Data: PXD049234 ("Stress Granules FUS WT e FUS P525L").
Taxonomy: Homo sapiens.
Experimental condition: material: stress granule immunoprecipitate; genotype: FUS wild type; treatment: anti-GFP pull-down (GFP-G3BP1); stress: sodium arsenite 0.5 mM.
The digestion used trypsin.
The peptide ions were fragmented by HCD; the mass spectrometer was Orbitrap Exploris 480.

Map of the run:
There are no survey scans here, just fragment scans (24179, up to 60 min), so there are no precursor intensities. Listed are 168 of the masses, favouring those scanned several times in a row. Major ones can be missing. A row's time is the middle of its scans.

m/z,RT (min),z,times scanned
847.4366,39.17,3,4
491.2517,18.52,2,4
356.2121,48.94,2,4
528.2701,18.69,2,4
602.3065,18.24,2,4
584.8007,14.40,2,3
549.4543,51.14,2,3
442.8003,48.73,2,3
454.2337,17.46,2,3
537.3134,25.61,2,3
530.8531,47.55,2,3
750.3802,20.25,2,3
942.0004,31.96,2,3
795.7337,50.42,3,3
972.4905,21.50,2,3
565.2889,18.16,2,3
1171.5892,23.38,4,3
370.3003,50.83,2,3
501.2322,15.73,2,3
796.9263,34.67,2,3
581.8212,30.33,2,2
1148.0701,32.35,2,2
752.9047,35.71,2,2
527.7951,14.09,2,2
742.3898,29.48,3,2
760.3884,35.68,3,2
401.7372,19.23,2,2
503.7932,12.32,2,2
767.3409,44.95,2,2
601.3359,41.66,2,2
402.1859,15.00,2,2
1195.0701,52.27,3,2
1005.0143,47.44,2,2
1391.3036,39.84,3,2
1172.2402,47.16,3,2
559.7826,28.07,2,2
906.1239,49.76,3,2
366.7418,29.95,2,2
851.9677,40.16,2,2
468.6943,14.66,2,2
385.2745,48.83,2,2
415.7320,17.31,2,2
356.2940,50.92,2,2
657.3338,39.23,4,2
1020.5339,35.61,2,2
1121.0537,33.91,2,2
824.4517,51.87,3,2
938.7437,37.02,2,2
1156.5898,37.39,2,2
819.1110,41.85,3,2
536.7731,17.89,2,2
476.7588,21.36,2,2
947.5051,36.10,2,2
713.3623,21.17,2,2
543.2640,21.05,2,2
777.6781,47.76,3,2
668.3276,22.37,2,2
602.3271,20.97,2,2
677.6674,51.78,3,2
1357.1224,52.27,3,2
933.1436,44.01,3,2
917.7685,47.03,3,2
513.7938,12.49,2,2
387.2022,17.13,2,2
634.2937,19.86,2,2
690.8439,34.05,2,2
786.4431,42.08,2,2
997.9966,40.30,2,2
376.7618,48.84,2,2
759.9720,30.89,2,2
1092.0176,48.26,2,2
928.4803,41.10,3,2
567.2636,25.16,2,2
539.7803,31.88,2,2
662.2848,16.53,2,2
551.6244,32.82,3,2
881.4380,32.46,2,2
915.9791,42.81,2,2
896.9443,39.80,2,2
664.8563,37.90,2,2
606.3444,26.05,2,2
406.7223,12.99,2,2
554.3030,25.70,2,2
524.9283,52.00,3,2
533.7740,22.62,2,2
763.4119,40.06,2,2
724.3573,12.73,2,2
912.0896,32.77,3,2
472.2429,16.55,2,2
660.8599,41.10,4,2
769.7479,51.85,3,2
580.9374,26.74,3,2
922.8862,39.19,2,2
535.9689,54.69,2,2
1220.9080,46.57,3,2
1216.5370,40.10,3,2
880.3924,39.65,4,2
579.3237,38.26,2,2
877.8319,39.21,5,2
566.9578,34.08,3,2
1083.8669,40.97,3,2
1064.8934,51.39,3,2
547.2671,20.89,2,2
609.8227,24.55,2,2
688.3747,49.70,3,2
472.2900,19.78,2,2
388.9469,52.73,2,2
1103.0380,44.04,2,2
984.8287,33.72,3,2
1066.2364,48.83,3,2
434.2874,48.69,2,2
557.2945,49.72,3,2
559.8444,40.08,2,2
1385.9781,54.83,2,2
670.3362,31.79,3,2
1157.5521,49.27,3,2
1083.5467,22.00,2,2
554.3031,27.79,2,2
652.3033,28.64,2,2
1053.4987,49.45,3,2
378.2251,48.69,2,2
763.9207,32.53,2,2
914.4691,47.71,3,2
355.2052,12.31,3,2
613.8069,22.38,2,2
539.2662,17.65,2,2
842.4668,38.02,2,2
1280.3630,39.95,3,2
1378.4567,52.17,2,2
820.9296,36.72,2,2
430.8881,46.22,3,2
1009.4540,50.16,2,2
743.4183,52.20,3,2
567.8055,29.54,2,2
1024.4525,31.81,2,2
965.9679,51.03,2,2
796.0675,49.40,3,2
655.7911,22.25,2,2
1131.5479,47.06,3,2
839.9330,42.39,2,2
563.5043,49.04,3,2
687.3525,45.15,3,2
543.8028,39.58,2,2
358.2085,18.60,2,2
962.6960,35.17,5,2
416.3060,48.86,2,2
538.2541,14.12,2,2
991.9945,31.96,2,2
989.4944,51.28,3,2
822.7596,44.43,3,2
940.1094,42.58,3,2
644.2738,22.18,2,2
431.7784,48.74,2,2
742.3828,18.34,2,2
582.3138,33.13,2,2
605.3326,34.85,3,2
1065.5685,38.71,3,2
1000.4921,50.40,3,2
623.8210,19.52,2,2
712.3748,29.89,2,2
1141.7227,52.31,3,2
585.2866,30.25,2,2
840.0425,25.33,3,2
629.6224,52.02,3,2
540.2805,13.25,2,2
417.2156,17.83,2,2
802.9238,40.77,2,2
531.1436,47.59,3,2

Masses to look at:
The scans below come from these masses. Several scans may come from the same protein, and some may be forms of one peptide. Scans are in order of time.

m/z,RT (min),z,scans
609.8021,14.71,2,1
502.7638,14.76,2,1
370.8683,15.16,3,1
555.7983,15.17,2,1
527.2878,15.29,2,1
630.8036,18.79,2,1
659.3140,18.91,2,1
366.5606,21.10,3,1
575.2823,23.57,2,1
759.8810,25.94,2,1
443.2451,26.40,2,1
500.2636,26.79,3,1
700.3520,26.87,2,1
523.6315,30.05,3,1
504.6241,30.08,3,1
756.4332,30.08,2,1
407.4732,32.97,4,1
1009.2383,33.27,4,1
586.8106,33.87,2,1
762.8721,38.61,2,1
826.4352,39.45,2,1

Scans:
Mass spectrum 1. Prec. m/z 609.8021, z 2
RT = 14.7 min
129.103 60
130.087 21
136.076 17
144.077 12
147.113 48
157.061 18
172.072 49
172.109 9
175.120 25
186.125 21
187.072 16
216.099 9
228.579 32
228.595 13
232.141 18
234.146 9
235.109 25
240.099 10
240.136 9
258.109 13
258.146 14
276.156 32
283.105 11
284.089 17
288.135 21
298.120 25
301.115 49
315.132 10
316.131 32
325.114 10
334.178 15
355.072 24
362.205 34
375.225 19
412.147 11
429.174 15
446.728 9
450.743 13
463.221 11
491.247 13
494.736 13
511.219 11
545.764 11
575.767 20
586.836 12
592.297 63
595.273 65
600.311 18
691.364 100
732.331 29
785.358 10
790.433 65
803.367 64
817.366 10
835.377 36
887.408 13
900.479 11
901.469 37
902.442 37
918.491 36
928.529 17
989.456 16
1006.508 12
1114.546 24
Annotation:
m/z 147.113: y1
m/z 362.205: y3
m/z 491.247: y4
m/z 592.297: y5
m/z 691.364: y6
m/z 790.433: y7
m/z 918.491: y8
m/z 172.072: b2
m/z 301.115: b3
m/z 429.174: b4
m/z 129.103: y1-H2O
m/z 130.087: y1-NH3
m/z 258.146: y2-NH3
m/z 288.135: y5-NH3²⁺
m/z 900.479: y8-H2O
m/z 901.469: y8-NH3
m/z 450.743: y8-H2O²⁺
m/z 283.105: b3-H2O
m/z 284.089: b3-NH3
m/z 412.147: b4-NH3
m/z 511.219: b5-NH3
m/z 144.077: a2
m/z 187.072: int GE
m/z 216.099: int SQ
m/z 240.099: int EQ-H2O
m/z 258.109: int EQ
m/z 315.132: int GEQ
Rank 1: NGEQVVTESQK (confidence 99%)
Protein: a variant or close relative of Peripherin (PRPH, P41219)

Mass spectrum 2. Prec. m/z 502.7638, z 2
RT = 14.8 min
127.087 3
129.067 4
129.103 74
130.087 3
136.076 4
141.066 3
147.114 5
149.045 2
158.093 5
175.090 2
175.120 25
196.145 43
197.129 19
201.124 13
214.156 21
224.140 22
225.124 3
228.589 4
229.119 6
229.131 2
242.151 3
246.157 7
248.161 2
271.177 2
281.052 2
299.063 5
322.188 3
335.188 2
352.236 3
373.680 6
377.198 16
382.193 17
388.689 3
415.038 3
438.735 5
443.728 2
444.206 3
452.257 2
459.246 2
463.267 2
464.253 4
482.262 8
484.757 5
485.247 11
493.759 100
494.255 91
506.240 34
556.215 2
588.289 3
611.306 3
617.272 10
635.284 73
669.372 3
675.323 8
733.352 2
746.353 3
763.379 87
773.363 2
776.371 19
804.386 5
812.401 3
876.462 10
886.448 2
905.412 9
Annotation:
m/z 175.120: y1
m/z 246.157: y2
m/z 377.198: y3
m/z 506.240: y4
m/z 635.284: y5
m/z 763.379: y6
m/z 382.193: y6²⁺
m/z 876.462: y7
m/z 438.735: y7²⁺
m/z 242.151: b2
m/z 158.093: y1-NH3
m/z 229.131: y2-NH3
m/z 617.272: y5-H2O
m/z 746.353: y6-NH3
m/z 373.680: y6-NH3²⁺
m/z 224.140: b2-H2O
m/z 225.124: b2-NH3
m/z 352.236: b3-H2O
m/z 482.262: b4-NH3
m/z 611.306: b5-NH3
m/z 812.401: b7-H2O
m/z 214.156: a2
m/z 493.759: precursor-H2O²⁺
m/z 494.255: precursor-NH3²⁺
Rank 1: QLKEEMAR (confidence 99%)
Protein: Peripherin (PRPH, P41219)

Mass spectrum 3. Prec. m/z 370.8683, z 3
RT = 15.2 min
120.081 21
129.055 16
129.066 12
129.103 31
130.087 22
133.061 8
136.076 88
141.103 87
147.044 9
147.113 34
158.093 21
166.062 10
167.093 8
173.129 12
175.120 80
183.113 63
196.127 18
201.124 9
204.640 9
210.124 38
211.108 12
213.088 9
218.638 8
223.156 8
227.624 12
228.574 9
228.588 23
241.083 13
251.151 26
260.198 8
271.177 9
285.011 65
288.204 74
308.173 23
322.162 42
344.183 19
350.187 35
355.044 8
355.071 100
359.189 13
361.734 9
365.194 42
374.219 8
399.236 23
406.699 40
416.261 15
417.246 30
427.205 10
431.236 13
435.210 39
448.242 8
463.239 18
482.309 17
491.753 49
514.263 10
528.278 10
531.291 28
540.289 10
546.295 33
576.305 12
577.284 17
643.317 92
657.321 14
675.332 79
Annotation:
m/z 175.120: y1
m/z 288.204: y2
m/z 417.246: y3
m/z 546.295: y4
m/z 675.332: y5
m/z 435.210: y6²⁺
m/z 491.753: y7²⁺
m/z 218.638: b3²⁺
m/z 158.093: y1-NH3
m/z 271.177: y2-NH3
m/z 399.236: y3-H2O
m/z 528.278: y4-H2O
m/z 657.321: y5-H2O
m/z 210.124: b3-NH3²⁺
m/z 365.194: precursor-NH3³⁺
Rank 1: KLH[+57.0215]EEELR (confidence 70%); other (confidence 30%)
Protein: Peripherin (PRPH, P41219), if the peptide is right

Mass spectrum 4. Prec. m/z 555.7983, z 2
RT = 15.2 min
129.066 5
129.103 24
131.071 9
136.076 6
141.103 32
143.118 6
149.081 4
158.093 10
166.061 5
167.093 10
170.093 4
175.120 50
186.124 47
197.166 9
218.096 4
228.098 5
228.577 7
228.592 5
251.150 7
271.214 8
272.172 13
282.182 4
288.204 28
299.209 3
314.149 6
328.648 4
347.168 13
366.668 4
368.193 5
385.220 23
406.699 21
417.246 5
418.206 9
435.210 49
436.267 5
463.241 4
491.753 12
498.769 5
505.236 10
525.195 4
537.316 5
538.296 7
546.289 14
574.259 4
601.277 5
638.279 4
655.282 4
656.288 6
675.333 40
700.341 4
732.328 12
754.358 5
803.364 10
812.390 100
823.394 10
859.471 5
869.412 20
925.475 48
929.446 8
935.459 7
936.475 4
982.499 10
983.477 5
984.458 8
Annotation:
m/z 175.120: y1
m/z 288.204: y2
m/z 417.246: y3
m/z 546.289: y4
m/z 675.333: y5
m/z 812.390: y6
m/z 406.699: y6²⁺
m/z 925.475: y7
m/z 463.241: y7²⁺
m/z 186.124: b1
m/z 299.209: b2
m/z 436.267: b3
m/z 823.394: b6
m/z 936.475: b7
m/z 158.093: y1-NH3
m/z 282.182: b2-NH3
m/z 271.214: a2
m/z 251.150: int LH
m/z 525.195: int HEEE
Rank 1: [+57.0215]-KLHEEELR (confidence 75%); K[+57.0215]LHEEELR (confidence 10%); other (confidence 15%)
The peaks do not settle the modification site.
Protein: Peripherin (PRPH, P41219)

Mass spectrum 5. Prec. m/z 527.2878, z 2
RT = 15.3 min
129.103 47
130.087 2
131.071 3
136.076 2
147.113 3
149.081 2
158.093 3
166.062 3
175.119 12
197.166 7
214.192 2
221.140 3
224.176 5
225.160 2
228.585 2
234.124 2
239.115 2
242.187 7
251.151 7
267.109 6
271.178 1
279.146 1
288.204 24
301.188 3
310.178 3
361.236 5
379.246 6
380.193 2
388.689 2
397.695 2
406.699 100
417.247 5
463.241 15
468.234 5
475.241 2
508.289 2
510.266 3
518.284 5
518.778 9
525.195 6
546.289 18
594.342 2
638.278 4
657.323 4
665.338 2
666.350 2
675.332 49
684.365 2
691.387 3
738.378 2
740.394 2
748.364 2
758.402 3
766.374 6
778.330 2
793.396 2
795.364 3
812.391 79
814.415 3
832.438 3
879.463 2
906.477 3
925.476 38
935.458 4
Annotation:
m/z 175.119: y1
m/z 288.204: y2
m/z 417.247: y3
m/z 546.289: y4
m/z 675.332: y5
m/z 812.391: y6
m/z 406.699: y6²⁺
m/z 925.476: y7
m/z 463.241: y7²⁺
m/z 242.187: b2
m/z 379.246: b3
m/z 508.289: b4
m/z 766.374: b6
m/z 879.463: b7
m/z 158.093: y1-NH3
m/z 271.178: y2-NH3
m/z 657.323: y5-H2O
m/z 795.364: y6-NH3
m/z 397.695: y6-H2O²⁺
m/z 224.176: b2-H2O
m/z 225.160: b2-NH3
m/z 361.236: b3-H2O
m/z 748.364: b6-H2O
m/z 214.192: a2
m/z 738.378: a6
m/z 518.284: precursor-H2O²⁺
m/z 518.778: precursor-NH3²⁺
m/z 239.115: int HE-CO
m/z 251.151: int LH
m/z 267.109: int HE
m/z 380.193: int LHE
m/z 525.195: int HEEE
Rank 1: KLHEEELR (confidence 99%)
Protein: Peripherin (PRPH, P41219)

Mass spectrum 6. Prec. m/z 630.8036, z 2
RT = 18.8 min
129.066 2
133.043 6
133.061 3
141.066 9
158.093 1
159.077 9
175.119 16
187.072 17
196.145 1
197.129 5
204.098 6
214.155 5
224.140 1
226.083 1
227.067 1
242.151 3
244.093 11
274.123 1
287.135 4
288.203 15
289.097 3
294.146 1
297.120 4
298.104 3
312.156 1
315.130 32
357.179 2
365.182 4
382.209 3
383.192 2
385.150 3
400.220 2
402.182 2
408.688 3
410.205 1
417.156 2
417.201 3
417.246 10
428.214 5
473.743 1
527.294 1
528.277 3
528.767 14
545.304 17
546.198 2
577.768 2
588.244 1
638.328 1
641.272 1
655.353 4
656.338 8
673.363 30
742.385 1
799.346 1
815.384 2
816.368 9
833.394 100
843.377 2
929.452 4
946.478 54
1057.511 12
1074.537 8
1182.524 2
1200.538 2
Annotation:
m/z 175.119: y1
m/z 288.203: y2
m/z 417.246: y3
m/z 545.304: y4
m/z 673.363: y5
m/z 833.394: y6
m/z 417.201: y6²⁺
m/z 946.478: y7
m/z 473.743: y7²⁺
m/z 1074.537: y8
m/z 187.072: b2
m/z 315.130: b3
m/z 428.214: b4
m/z 588.244: b5
m/z 158.093: y1-NH3
m/z 400.220: y3-NH3
m/z 527.294: y4-H2O
m/z 528.277: y4-NH3
m/z 655.353: y5-H2O
m/z 656.338: y5-NH3
m/z 815.384: y6-H2O
m/z 816.368: y6-NH3
m/z 408.688: y6-NH3²⁺
m/z 929.452: y7-NH3
m/z 1057.511: y8-NH3
m/z 528.767: y8-H2O²⁺
m/z 297.120: b3-H2O
m/z 298.104: b3-NH3
m/z 410.205: b4-H2O
m/z 159.077: a2
m/z 287.135: a3
m/z 214.155: int QL-CO
m/z 242.151: int QL
m/z 244.093: int DQ
m/z 274.123: int LC[+57.0215]
m/z 289.097: int C[+57.0215]Q
m/z 357.179: int DQL
m/z 402.182: int QLC[+57.0215]
m/z 417.156: int C[+57.0215]QQ
m/z 546.198: int C[+57.0215]QQE
m/z 133.043: imm C(cam)
Rank 1: ADQLC[+57.0215]QQELR (confidence 99%)
Protein: Peripherin (PRPH, P41219)

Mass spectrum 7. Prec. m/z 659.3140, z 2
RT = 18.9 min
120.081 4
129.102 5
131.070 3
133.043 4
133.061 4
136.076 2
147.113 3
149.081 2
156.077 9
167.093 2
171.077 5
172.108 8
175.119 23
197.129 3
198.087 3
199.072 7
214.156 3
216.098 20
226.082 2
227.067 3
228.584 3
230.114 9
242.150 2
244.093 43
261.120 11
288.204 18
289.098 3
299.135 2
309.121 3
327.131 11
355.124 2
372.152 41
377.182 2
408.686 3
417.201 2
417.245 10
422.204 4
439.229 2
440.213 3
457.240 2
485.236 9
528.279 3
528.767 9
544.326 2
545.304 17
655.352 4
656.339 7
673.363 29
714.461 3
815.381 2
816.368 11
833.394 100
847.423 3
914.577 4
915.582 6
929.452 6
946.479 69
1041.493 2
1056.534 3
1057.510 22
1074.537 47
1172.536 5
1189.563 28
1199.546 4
Compared with scan 6, the neutral mass is about 57.02 Da heavier. Shared peaks include that scan's y2, y3, y4, y5, y6, y6²⁺, y7 and y8. Shifted by that mass: that scan's b2 to 244.093, b3 to 372.152, b4 to 485.236.
Annotation:
m/z 175.119: y1
m/z 288.204: y2
m/z 417.245: y3
m/z 545.304: y4
m/z 673.363: y5
m/z 833.394: y6
m/z 417.201: y6²⁺
m/z 946.479: y7
m/z 1074.537: y8
m/z 1189.563: y9
m/z 244.093: b2
m/z 372.152: b3
m/z 485.236: b4
m/z 528.279: y4-NH3
m/z 655.352: y5-H2O
m/z 656.339: y5-NH3
m/z 815.381: y6-H2O
m/z 816.368: y6-NH3
m/z 408.686: y6-NH3²⁺
m/z 929.452: y7-NH3
m/z 1056.534: y8-H2O
m/z 1057.510: y8-NH3
m/z 528.767: y8-H2O²⁺
m/z 1172.536: y9-NH3
m/z 226.082: b2-H2O
m/z 355.124: b3-NH3
m/z 216.098: a2
m/z 457.240: a4
m/z 214.156: int QL-CO
m/z 242.150: int QL
m/z 289.098: int C[+57.0215]Q
m/z 133.043: imm C(cam)
Rank 1: [+57.0215]-ADQLC[+57.0215]QQELR (confidence 85%); other (confidence 15%)
Protein: Peripherin (PRPH, P41219)

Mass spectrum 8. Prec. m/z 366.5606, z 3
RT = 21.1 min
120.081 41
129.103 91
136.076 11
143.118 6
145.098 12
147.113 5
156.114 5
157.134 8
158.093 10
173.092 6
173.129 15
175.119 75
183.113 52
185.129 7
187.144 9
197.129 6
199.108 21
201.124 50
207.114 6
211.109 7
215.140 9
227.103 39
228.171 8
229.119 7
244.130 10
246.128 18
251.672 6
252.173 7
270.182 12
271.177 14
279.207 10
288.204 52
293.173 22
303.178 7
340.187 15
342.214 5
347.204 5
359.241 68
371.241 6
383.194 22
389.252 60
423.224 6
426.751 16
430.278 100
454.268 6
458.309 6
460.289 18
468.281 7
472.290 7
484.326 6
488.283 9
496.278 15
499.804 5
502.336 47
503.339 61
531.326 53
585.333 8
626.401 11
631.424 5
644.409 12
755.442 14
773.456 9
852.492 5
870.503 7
Annotation:
m/z 175.119: y1
m/z 288.204: y2
m/z 359.241: y3
m/z 430.278: y4
m/z 531.326: y5
m/z 644.409: y6
m/z 773.456: y7
m/z 870.503: y8
m/z 499.804: y9²⁺
m/z 228.171: b2
m/z 454.268: b4
m/z 158.093: y1-NH3
m/z 271.177: y2-NH3
m/z 342.214: y3-NH3
m/z 626.401: y6-H2O
m/z 755.442: y7-H2O
m/z 852.492: y8-H2O
m/z 426.751: y8-H2O²⁺
m/z 244.130: int TAA
m/z 340.187: int PEL
m/z 468.281: int KPEL
Rank 1: VKPELTAALR (confidence 99%)
Protein: Peripherin (PRPH, P41219)

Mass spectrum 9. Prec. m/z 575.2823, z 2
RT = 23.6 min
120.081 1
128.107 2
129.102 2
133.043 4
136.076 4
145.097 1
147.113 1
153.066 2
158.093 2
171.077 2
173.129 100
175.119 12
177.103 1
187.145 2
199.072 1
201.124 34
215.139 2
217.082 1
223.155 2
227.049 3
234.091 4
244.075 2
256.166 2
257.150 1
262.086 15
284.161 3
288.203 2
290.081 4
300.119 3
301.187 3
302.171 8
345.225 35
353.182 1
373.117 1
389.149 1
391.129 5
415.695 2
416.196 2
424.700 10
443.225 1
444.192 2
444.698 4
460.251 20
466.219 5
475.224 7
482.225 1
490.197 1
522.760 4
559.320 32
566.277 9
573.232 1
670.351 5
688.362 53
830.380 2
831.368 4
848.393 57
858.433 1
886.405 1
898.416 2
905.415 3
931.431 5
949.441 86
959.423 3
Annotation:
m/z 175.119: y1
m/z 288.203: y2
m/z 345.225: y3
m/z 460.251: y4
m/z 559.320: y5
m/z 688.362: y6
m/z 848.393: y7
m/z 424.700: y7²⁺
m/z 949.441: y8
m/z 475.224: y8²⁺
m/z 201.124: b2
m/z 302.171: b3
m/z 158.093: y1-NH3
m/z 443.225: y4-NH3
m/z 670.351: y6-H2O
m/z 830.380: y7-H2O
m/z 831.368: y7-NH3
m/z 415.695: y7-H2O²⁺
m/z 931.431: y8-H2O
m/z 466.219: y8-H2O²⁺
m/z 522.760: y9-H2O²⁺
m/z 284.161: b3-H2O
m/z 444.192: b4-H2O
m/z 573.232: b5-H2O
m/z 173.129: a2
m/z 566.277: precursor-H2O²⁺
m/z 187.145: int LT-CO
m/z 215.139: int LT
m/z 234.091: int TC[+57.0215]-CO
m/z 244.075: int TC[+57.0215]-H2O
m/z 262.086: int TC[+57.0215]
m/z 290.081: int C[+57.0215]E
m/z 373.117: int TC[+57.0215]E-H2O
m/z 389.149: int C[+57.0215]EV
m/z 391.129: int TC[+57.0215]E
m/z 490.197: int TC[+57.0215]EV
m/z 133.043: imm C(cam)
Rank 1: SLTC[+57.0215]EVDGLR (confidence 99%)
Protein: Peripherin (PRPH, P41219)

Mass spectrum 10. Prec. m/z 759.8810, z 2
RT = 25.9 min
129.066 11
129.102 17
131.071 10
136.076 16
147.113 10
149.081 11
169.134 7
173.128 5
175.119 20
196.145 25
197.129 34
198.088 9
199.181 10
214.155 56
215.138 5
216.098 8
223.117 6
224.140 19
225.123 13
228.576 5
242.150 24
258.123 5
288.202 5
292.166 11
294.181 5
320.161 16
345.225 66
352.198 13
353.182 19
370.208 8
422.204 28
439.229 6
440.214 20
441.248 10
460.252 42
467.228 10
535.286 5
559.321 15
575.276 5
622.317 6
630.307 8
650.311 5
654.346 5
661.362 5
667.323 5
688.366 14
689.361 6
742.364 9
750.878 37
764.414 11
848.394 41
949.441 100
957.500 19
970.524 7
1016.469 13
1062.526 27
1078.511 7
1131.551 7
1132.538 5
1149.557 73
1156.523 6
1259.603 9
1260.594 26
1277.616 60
Against scan 9, the neutral mass is about 369.20 Da heavier. Shared peaks include that scan's y1, y2, y3, y4, y5, y6, y7 and y8.
Annotation:
m/z 175.119: y1
m/z 288.202: y2
m/z 345.225: y3
m/z 460.252: y4
m/z 559.321: y5
m/z 688.366: y6
m/z 848.394: y7
m/z 949.441: y8
m/z 1062.526: y9
m/z 1149.557: y10
m/z 575.276: y10²⁺
m/z 1277.616: y11
m/z 242.150: b2
m/z 370.208: b3
m/z 1131.551: y10-H2O
m/z 1132.538: y10-NH3
m/z 1259.603: y11-H2O
m/z 1260.594: y11-NH3
m/z 630.307: y11-H2O²⁺
m/z 224.140: b2-H2O
m/z 225.123: b2-NH3
m/z 352.198: b3-H2O
m/z 353.182: b3-NH3
m/z 439.229: b4-H2O
m/z 440.214: b4-NH3
m/z 654.346: b6-NH3
m/z 1156.523: b10-H2O
m/z 214.155: a2
m/z 750.878: precursor-H2O²⁺
m/z 197.129: int LT-H2O
m/z 198.088: int QS-H2O
m/z 215.138: int LT
m/z 216.098: int QS
Rank 1: QIQSLTC[+57.0215]EVDGLR (confidence 99%)
Protein: Peripherin (PRPH, P41219)

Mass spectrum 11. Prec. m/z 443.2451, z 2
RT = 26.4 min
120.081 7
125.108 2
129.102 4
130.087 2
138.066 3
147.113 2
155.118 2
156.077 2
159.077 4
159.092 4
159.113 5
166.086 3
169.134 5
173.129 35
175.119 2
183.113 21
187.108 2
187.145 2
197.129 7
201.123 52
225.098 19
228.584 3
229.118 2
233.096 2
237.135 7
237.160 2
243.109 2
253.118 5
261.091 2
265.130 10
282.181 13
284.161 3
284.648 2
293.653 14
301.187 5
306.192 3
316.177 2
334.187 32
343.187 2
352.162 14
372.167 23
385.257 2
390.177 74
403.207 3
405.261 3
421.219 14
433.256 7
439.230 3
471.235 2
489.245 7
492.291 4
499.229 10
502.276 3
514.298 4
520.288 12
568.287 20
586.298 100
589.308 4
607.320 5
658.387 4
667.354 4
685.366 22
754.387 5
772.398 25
Annotation:
m/z 166.086: y1
m/z 253.118: y2
m/z 390.177: y3
m/z 489.245: y4
m/z 586.298: y5
m/z 293.653: y5²⁺
m/z 685.366: y6
m/z 343.187: y6²⁺
m/z 772.398: y7
m/z 201.123: b2
m/z 372.167: y3-H2O
m/z 471.235: y4-H2O
m/z 568.287: y5-H2O
m/z 284.648: y5-H2O²⁺
m/z 667.354: y6-H2O
m/z 754.387: y7-H2O
m/z 183.113: b2-H2O
m/z 282.181: b3-H2O
m/z 173.129: a2
m/z 159.113: int SV-CO
m/z 169.134: int VP-CO
m/z 187.108: int SV
m/z 197.129: int VP
m/z 225.098: int HS
m/z 237.135: int VH
m/z 284.161: int SVP
m/z 334.187: int PVH
m/z 421.219: int PVHS
m/z 433.256: int VPVH
m/z 120.081: imm F
Rank 1: ISVPVHSF (confidence 99%)
Protein: Peripherin (PRPH, P41219)

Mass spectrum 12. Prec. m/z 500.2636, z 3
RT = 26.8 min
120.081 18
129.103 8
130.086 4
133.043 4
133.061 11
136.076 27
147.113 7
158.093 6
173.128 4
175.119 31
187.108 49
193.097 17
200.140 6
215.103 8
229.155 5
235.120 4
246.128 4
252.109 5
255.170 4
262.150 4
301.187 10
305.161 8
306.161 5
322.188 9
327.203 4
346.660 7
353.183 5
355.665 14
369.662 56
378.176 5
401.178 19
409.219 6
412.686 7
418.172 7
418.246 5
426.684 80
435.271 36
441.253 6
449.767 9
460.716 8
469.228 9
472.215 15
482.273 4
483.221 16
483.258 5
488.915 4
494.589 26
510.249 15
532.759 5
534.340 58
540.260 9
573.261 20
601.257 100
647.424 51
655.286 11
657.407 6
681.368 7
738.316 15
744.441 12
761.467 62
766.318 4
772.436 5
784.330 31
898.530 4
Annotation:
m/z 175.119: y1
m/z 322.188: y2
m/z 435.271: y3
m/z 534.340: y4
m/z 647.424: y5
m/z 761.467: y6
m/z 898.530: y7
m/z 449.767: y7²⁺
m/z 401.178: b3
m/z 472.215: b4
m/z 601.257: b5
m/z 738.316: b6
m/z 369.662: b6²⁺
m/z 426.684: b7²⁺
m/z 483.221: b8²⁺
m/z 532.759: b9²⁺
m/z 158.093: y1-NH3
m/z 305.161: y2-NH3
m/z 418.246: y3-NH3
m/z 744.441: y6-NH3
m/z 441.253: y7-NH3²⁺
m/z 418.172: b7-NH3²⁺
m/z 573.261: a5
m/z 494.589: precursor-NH3³⁺
m/z 252.109: int HN
m/z 327.203: int NLV
m/z 120.081: imm F
Rank 1: REDAEHNLVLFR (confidence 99%)
Protein: Peripherin (PRPH, P41219)

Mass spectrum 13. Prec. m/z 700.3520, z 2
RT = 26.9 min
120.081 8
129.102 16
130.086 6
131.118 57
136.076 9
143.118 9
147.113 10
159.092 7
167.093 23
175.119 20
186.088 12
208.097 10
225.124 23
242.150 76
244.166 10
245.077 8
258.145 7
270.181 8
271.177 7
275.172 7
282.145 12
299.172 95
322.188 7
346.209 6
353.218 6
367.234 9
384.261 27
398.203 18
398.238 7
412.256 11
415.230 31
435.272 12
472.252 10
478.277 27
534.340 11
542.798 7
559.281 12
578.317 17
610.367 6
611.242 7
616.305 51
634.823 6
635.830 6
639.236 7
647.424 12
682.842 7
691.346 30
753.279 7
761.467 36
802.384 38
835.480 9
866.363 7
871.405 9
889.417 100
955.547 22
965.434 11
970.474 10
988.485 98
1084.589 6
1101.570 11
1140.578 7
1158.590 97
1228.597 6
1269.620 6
Compared with scan 12, the neutral mass is about 99.08 Da lighter. The peaks in common include that scan's y1, y2, y3, y4, y5 and y6. Shifted by that mass: that scan's b6 to 639.236 (b5 here).
Annotation:
m/z 175.119: y1
m/z 322.188: y2
m/z 435.272: y3
m/z 534.340: y4
m/z 647.424: y5
m/z 761.467: y6
m/z 955.547: y7
m/z 478.277: y7²⁺
m/z 1084.589: y8
m/z 542.798: y8²⁺
m/z 578.317: y9²⁺
m/z 635.830: y10²⁺
m/z 245.077: b2
m/z 639.236: b5
m/z 753.279: b6
m/z 866.363: b7
m/z 965.434: b8
m/z 611.242: a5
m/z 691.346: precursor-H2O²⁺
m/z 120.081: imm F
Rank 1: EDAEH[+57.0215]NLVLFR (confidence 75%); other (confidence 25%)
Protein: Peripherin (PRPH, P41219), if the peptide is right

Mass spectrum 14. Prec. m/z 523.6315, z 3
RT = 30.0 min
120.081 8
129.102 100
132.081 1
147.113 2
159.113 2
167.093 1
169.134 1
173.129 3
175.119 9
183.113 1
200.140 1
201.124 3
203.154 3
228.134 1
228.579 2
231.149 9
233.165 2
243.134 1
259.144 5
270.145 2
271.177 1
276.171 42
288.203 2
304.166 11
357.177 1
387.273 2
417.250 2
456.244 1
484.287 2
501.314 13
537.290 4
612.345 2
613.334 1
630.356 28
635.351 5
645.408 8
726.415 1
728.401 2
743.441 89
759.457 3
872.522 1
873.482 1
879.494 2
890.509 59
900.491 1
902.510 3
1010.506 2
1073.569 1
Annotation:
m/z 147.113: y1
m/z 879.494: y8
m/z 1073.569: y9
m/z 537.290: y9²⁺
m/z 635.351: y11²⁺
m/z 728.401: y13²⁺
m/z 201.124: b2
m/z 129.102: y1-H2O
m/z 183.113: b2-H2O
m/z 173.129: a2
m/z 120.081: imm F
Rank 1: ISVPVH[+57.0215]SFASLNIK (confidence 40%); other (confidence 60%)
Protein: Peripherin (PRPH, P41219), if the peptide is right

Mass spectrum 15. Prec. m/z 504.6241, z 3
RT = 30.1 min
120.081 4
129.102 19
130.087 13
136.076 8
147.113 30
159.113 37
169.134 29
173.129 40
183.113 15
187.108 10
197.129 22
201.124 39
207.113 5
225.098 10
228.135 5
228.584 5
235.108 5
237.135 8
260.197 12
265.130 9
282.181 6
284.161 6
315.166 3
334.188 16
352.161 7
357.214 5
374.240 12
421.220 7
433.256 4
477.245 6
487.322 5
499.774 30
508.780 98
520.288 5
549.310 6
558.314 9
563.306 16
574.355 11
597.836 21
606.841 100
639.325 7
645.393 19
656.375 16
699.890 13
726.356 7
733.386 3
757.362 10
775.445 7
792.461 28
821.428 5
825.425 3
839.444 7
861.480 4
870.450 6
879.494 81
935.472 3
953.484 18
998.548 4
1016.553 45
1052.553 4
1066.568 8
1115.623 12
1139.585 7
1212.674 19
Compared with scan 11, the neutral mass is about 626.37 Da heavier. Recurring here: that scan's b2. Shifted by that mass: that scan's y1 to 792.461 (y7 here), y2 to 879.494 (y8 here), y3 to 1016.553 (y9 here), y4 to 1115.623 (y10 here), y5 to 1212.674 (y11 here).
Annotation:
m/z 147.113: y1
m/z 260.197: y2
m/z 374.240: y3
m/z 487.322: y4
m/z 574.355: y5
m/z 645.393: y6
m/z 792.461: y7
m/z 879.494: y8
m/z 1016.553: y9
m/z 508.780: y9²⁺
m/z 1115.623: y10
m/z 558.314: y10²⁺
m/z 1212.674: y11
m/z 606.841: y11²⁺
m/z 656.375: y12²⁺
m/z 699.890: y13²⁺
m/z 201.124: b2
m/z 129.102: y1-H2O
m/z 130.087: y1-NH3
m/z 357.214: y3-NH3
m/z 861.480: y8-H2O
m/z 998.548: y9-H2O
m/z 499.774: y9-H2O²⁺
m/z 549.310: y10-H2O²⁺
m/z 597.836: y11-H2O²⁺
m/z 183.113: b2-H2O
m/z 282.181: b3-H2O
m/z 173.129: a2
m/z 159.113: int SV-CO
m/z 169.134: int VP-CO
m/z 187.108: int SV
m/z 197.129: int VP
m/z 207.113: int SF-CO
m/z 225.098: int HS
m/z 228.135: int LN
m/z 235.108: int SF
m/z 237.135: int VH
m/z 284.161: int SVP
m/z 315.166: int SLN
m/z 334.188: int PVH
m/z 421.220: int PVHS
m/z 433.256: int VPVH
m/z 639.325: int PVHSFA
m/z 120.081: imm F
Rank 1: ISVPVHSFASLNIK (confidence 99%)
Protein: Peripherin (PRPH, P41219)

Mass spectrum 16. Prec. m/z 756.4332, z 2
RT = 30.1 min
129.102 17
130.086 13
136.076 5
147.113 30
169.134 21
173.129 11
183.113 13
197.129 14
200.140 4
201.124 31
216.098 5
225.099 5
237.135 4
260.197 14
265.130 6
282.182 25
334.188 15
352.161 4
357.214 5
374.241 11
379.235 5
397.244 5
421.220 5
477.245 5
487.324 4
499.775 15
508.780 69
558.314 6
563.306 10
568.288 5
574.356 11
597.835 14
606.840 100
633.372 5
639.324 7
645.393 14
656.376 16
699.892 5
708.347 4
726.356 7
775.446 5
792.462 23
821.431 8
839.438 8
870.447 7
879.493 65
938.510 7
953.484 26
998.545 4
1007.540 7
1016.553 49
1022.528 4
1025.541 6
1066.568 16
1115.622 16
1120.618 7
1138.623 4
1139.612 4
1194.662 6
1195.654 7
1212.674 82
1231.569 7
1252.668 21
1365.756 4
Same neutral mass as scan 15, at another charge and at about the same time. Recurring here: scan 15's y9, y9²⁺, y10, y10²⁺, y11, y11²⁺, y12²⁺ and y13²⁺.
Annotation:
m/z 147.113: y1
m/z 260.197: y2
m/z 374.241: y3
m/z 487.324: y4
m/z 574.356: y5
m/z 645.393: y6
m/z 792.462: y7
m/z 879.493: y8
m/z 1016.553: y9
m/z 508.780: y9²⁺
m/z 1115.622: y10
m/z 558.314: y10²⁺
m/z 1212.674: y11
m/z 606.840: y11²⁺
m/z 656.376: y12²⁺
m/z 699.892: y13²⁺
m/z 201.124: b2
m/z 397.244: b4
m/z 633.372: b6
m/z 938.510: b9
m/z 1025.541: b10
m/z 1138.623: b11
m/z 1252.668: b12
m/z 1365.756: b13
m/z 129.102: y1-H2O
m/z 130.086: y1-NH3
m/z 357.214: y3-NH3
m/z 998.545: y9-H2O
m/z 499.775: y9-H2O²⁺
m/z 1194.662: y11-H2O
m/z 1195.654: y11-NH3
m/z 597.835: y11-H2O²⁺
m/z 183.113: b2-H2O
m/z 282.182: b3-H2O
m/z 379.235: b4-H2O
m/z 1007.540: b10-H2O
m/z 1120.618: b11-H2O
m/z 173.129: a2
m/z 169.134: int VP-CO
m/z 197.129: int VP
m/z 225.099: int HS
m/z 237.135: int VH
m/z 334.188: int PVH
m/z 421.220: int PVHS
m/z 568.288: int PVHSF
m/z 639.324: int PVHSFA
Rank 1: ISVPVHSFASLNIK (confidence 99%)
Protein: Peripherin (PRPH, P41219)

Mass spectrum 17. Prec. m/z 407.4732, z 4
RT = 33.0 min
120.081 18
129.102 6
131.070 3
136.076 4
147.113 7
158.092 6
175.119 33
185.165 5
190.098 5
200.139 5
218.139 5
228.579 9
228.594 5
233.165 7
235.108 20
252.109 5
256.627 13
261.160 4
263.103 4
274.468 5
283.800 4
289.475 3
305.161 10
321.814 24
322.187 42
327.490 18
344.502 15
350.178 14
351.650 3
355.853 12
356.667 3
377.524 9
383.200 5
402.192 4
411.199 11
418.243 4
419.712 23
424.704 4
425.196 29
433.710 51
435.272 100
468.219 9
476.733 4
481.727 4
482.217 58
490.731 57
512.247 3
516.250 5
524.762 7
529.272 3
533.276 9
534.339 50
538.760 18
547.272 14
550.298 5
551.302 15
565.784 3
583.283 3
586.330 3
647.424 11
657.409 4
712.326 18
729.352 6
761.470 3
Relative to scan 12, this peptide measures about 128.09 Da heavier. The peaks in common include that scan's y1, y2, y3, y4, y5 and y6. Moved by the same mass, divided by the ion's charge: that scan's b3 to 529.272 (b4 here), b5 to 729.352 (b6 here), b6²⁺ to 433.710 (b7²⁺ here), b7²⁺ to 490.731 (b8²⁺ here), b8²⁺ to 547.272 (b9²⁺ here).
Annotation:
m/z 175.119: y1
m/z 322.187: y2
m/z 435.272: y3
m/z 218.139: y3²⁺
m/z 534.339: y4
m/z 647.424: y5
m/z 761.470: y6
m/z 529.272: b4
m/z 729.352: b6
m/z 433.710: b7²⁺
m/z 289.475: b7³⁺
m/z 490.731: b8²⁺
m/z 327.490: b8³⁺
m/z 547.272: b9²⁺
m/z 158.092: y1-NH3
m/z 305.161: y2-NH3
m/z 418.243: y3-NH3
m/z 512.247: b4-NH3
m/z 256.627: b4-NH3²⁺
m/z 583.283: b5-NH3
m/z 712.326: b6-NH3
m/z 356.667: b6-NH3²⁺
m/z 424.704: b7-H2O²⁺
m/z 425.196: b7-NH3²⁺
m/z 481.727: b8-H2O²⁺
m/z 482.217: b8-NH3²⁺
m/z 538.760: b9-NH3²⁺
m/z 233.165: int LF-CO
m/z 252.109: int HN
m/z 261.160: int LF
m/z 120.081: imm F
Rank 1: KREDAEHNLVLFR (confidence 99%)
Protein: Peripherin (PRPH, P41219)

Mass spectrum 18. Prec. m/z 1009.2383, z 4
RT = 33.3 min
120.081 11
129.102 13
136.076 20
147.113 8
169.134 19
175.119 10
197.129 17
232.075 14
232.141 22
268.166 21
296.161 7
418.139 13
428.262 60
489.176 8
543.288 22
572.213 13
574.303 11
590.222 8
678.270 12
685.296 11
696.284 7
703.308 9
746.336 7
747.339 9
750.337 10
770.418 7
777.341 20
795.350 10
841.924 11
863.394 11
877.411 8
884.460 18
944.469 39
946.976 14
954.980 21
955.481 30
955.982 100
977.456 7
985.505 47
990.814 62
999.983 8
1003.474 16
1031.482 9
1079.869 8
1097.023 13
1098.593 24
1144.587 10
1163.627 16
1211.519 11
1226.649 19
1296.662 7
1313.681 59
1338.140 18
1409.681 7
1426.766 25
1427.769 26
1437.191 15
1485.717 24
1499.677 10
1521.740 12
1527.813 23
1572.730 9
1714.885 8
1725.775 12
Annotation: none
Rank 1: no reliable match

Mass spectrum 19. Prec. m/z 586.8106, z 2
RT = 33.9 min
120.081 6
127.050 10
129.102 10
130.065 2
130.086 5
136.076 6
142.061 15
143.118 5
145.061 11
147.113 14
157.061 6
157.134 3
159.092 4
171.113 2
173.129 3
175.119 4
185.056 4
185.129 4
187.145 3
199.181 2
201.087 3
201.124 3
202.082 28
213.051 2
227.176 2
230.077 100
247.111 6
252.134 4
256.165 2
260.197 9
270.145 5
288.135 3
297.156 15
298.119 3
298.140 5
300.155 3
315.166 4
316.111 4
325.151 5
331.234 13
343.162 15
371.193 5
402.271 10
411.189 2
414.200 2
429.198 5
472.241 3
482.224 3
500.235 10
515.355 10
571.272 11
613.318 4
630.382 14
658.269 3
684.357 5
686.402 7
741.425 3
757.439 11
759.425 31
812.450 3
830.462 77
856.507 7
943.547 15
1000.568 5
Annotation:
m/z 147.113: y1
m/z 260.197: y2
m/z 331.234: y3
m/z 402.271: y4
m/z 515.355: y5
m/z 630.382: y6
m/z 759.425: y7
m/z 830.462: y8
m/z 943.547: y9
m/z 1000.568: y10
m/z 230.077: b2
m/z 343.162: b3
m/z 414.200: b4
m/z 658.269: b6
m/z 129.102: y1-H2O
m/z 130.086: y1-NH3
m/z 812.450: y8-H2O
m/z 325.151: b3-H2O
m/z 145.061: a1
m/z 202.082: a2
m/z 315.166: a3
m/z 143.118: int GL-CO
m/z 157.134: int LA-CO
m/z 171.113: int GL
m/z 185.129: int LA
m/z 201.087: int AE
m/z 256.165: int LAA
m/z 300.155: int DLA
m/z 371.193: int GLAE
m/z 429.198: int LAED
Rank 1: [+57.0215]-DGLAEDLAALK (confidence 80%); D[+57.0215]GLAEDLAALK (confidence 5%)
The peaks do not settle the modification site.
Protein: Peripherin (PRPH, P41219)

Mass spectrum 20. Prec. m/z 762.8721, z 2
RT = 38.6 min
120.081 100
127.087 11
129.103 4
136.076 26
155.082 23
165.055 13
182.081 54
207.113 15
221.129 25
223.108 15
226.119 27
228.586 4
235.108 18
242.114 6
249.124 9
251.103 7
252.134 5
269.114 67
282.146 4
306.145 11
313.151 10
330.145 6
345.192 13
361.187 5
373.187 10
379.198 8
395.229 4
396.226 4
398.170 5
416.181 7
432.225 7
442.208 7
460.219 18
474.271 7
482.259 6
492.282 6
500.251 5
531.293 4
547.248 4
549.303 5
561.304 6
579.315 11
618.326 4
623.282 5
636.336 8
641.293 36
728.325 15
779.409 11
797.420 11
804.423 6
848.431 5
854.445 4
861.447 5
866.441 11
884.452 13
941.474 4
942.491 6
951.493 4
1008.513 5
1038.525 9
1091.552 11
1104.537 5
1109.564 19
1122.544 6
Annotation:
m/z 182.081: y1
m/z 269.114: y2
m/z 416.181: y3
m/z 641.293: y6
m/z 728.325: y7
m/z 1122.544: y11
m/z 249.124: b2
m/z 306.145: b3
m/z 500.251: b5
m/z 797.420: b8
m/z 884.452: b9
m/z 1038.525: b11
m/z 1109.564: b12
m/z 251.103: y2-H2O
m/z 398.170: y3-H2O
m/z 623.282: y6-H2O
m/z 1104.537: y11-H2O
m/z 779.409: b8-H2O
m/z 866.441: b9-H2O
m/z 1091.552: b12-H2O
m/z 221.129: a2
m/z 127.087: int GP-CO
m/z 155.082: int GP
m/z 207.113: int FS-CO
m/z 226.119: int PGA
m/z 235.108: int FS
m/z 242.114: int SPG
m/z 252.134: int GPP
m/z 282.146: int PPS
m/z 313.151: int SPGA
m/z 373.187: int PGAF
m/z 379.198: int PPPS
m/z 395.229: int PPSL
m/z 460.219: int PGAFS
m/z 482.259: int PPSLS
m/z 492.282: int PPPSL
m/z 579.315: int PPPSLS
m/z 120.081: imm F
m/z 136.076: imm Y
Rank 1: TFGPPPSLSPGAFSY (confidence 99%)
Protein: Peripherin (PRPH, P41219)

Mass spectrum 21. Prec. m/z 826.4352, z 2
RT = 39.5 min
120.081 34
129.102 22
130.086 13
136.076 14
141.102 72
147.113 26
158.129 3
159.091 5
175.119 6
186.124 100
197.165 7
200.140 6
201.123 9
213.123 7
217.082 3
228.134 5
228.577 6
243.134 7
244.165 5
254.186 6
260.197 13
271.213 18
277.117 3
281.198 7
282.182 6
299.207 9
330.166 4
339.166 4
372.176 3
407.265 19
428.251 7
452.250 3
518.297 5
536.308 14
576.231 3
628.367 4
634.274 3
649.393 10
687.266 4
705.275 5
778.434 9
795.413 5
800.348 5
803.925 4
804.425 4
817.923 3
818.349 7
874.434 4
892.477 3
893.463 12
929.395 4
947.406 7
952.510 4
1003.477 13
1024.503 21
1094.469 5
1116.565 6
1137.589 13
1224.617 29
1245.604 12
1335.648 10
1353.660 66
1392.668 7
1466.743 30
Annotation:
m/z 147.113: y1
m/z 260.197: y2
m/z 407.265: y3
m/z 536.308: y4
m/z 649.393: y5
m/z 778.434: y6
m/z 893.463: y7
m/z 1024.503: y8
m/z 1137.589: y9
m/z 1224.617: y10
m/z 1353.660: y11
m/z 1466.743: y12
m/z 186.124: b1
m/z 299.207: b2
m/z 428.251: b3
m/z 628.367: b5
m/z 874.434: b7
m/z 1003.477: b8
m/z 1116.565: b9
m/z 1245.604: b10
m/z 1392.668: b11
m/z 129.102: y1-H2O
m/z 130.086: y1-NH3
m/z 518.297: y4-H2O
m/z 1335.648: y11-H2O
m/z 281.198: b2-H2O
m/z 282.182: b2-NH3
m/z 158.129: a1
m/z 271.213: a2
m/z 817.923: precursor-NH3²⁺
m/z 201.123: int SL
m/z 217.082: int ES
m/z 243.134: int IE
m/z 277.117: int EF
m/z 330.166: int IES
m/z 372.176: int EIE
m/z 120.081: imm F
Rank 1: [+57.0215]-KIESLMDEIEFLK (confidence 80%); K[+57.0215]IESLMDEIEFLK (confidence 5%)
The peaks do not settle the modification site.
Protein: Peripherin (PRPH, P41219)

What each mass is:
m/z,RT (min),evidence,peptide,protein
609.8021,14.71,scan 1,NGEQVVTESQK,a variant or close relative of PRPH
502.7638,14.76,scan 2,QLKEEMAR,PRPH
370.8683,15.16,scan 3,KLH[+57.0215]EEELR (uncertain),"PRPH, if the peptide is right"
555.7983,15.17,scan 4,[+57.0215]-KLHEEELR (site uncertain),PRPH
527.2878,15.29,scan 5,KLHEEELR,PRPH
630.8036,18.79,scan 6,ADQLC[+57.0215]QQELR,PRPH
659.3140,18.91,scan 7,[+57.0215]-ADQLC[+57.0215]QQELR,PRPH
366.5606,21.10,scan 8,VKPELTAALR,PRPH
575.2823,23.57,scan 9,SLTC[+57.0215]EVDGLR,PRPH
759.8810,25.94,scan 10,QIQSLTC[+57.0215]EVDGLR,PRPH
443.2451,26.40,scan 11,ISVPVHSF,PRPH
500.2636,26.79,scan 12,REDAEHNLVLFR,PRPH
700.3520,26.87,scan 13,EDAEH[+57.0215]NLVLFR (uncertain),"PRPH, if the peptide is right"
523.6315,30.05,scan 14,ISVPVH[+57.0215]SFASLNIK (only a guess),"PRPH, if the peptide is right"
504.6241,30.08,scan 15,ISVPVHSFASLNIK,PRPH
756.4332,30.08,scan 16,ISVPVHSFASLNIK,PRPH
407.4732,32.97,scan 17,KREDAEHNLVLFR,PRPH
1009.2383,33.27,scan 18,unlabelled,-
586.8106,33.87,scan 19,[+57.0215]-DGLAEDLAALK (site uncertain),PRPH
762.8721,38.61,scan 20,TFGPPPSLSPGAFSY,PRPH
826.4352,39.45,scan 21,[+57.0215]-KIESLMDEIEFLK (site uncertain),PRPH

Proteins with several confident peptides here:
- Scans 1, 2, 4, 5, 6, 7, 8, 9, 10, 11, 12, 15, 16, 17, 19, 20 and 21: 14 peptides of Peripherin (PRPH, P41219) or of its close relatives. Scans 3, 13 and 14 may belong here too.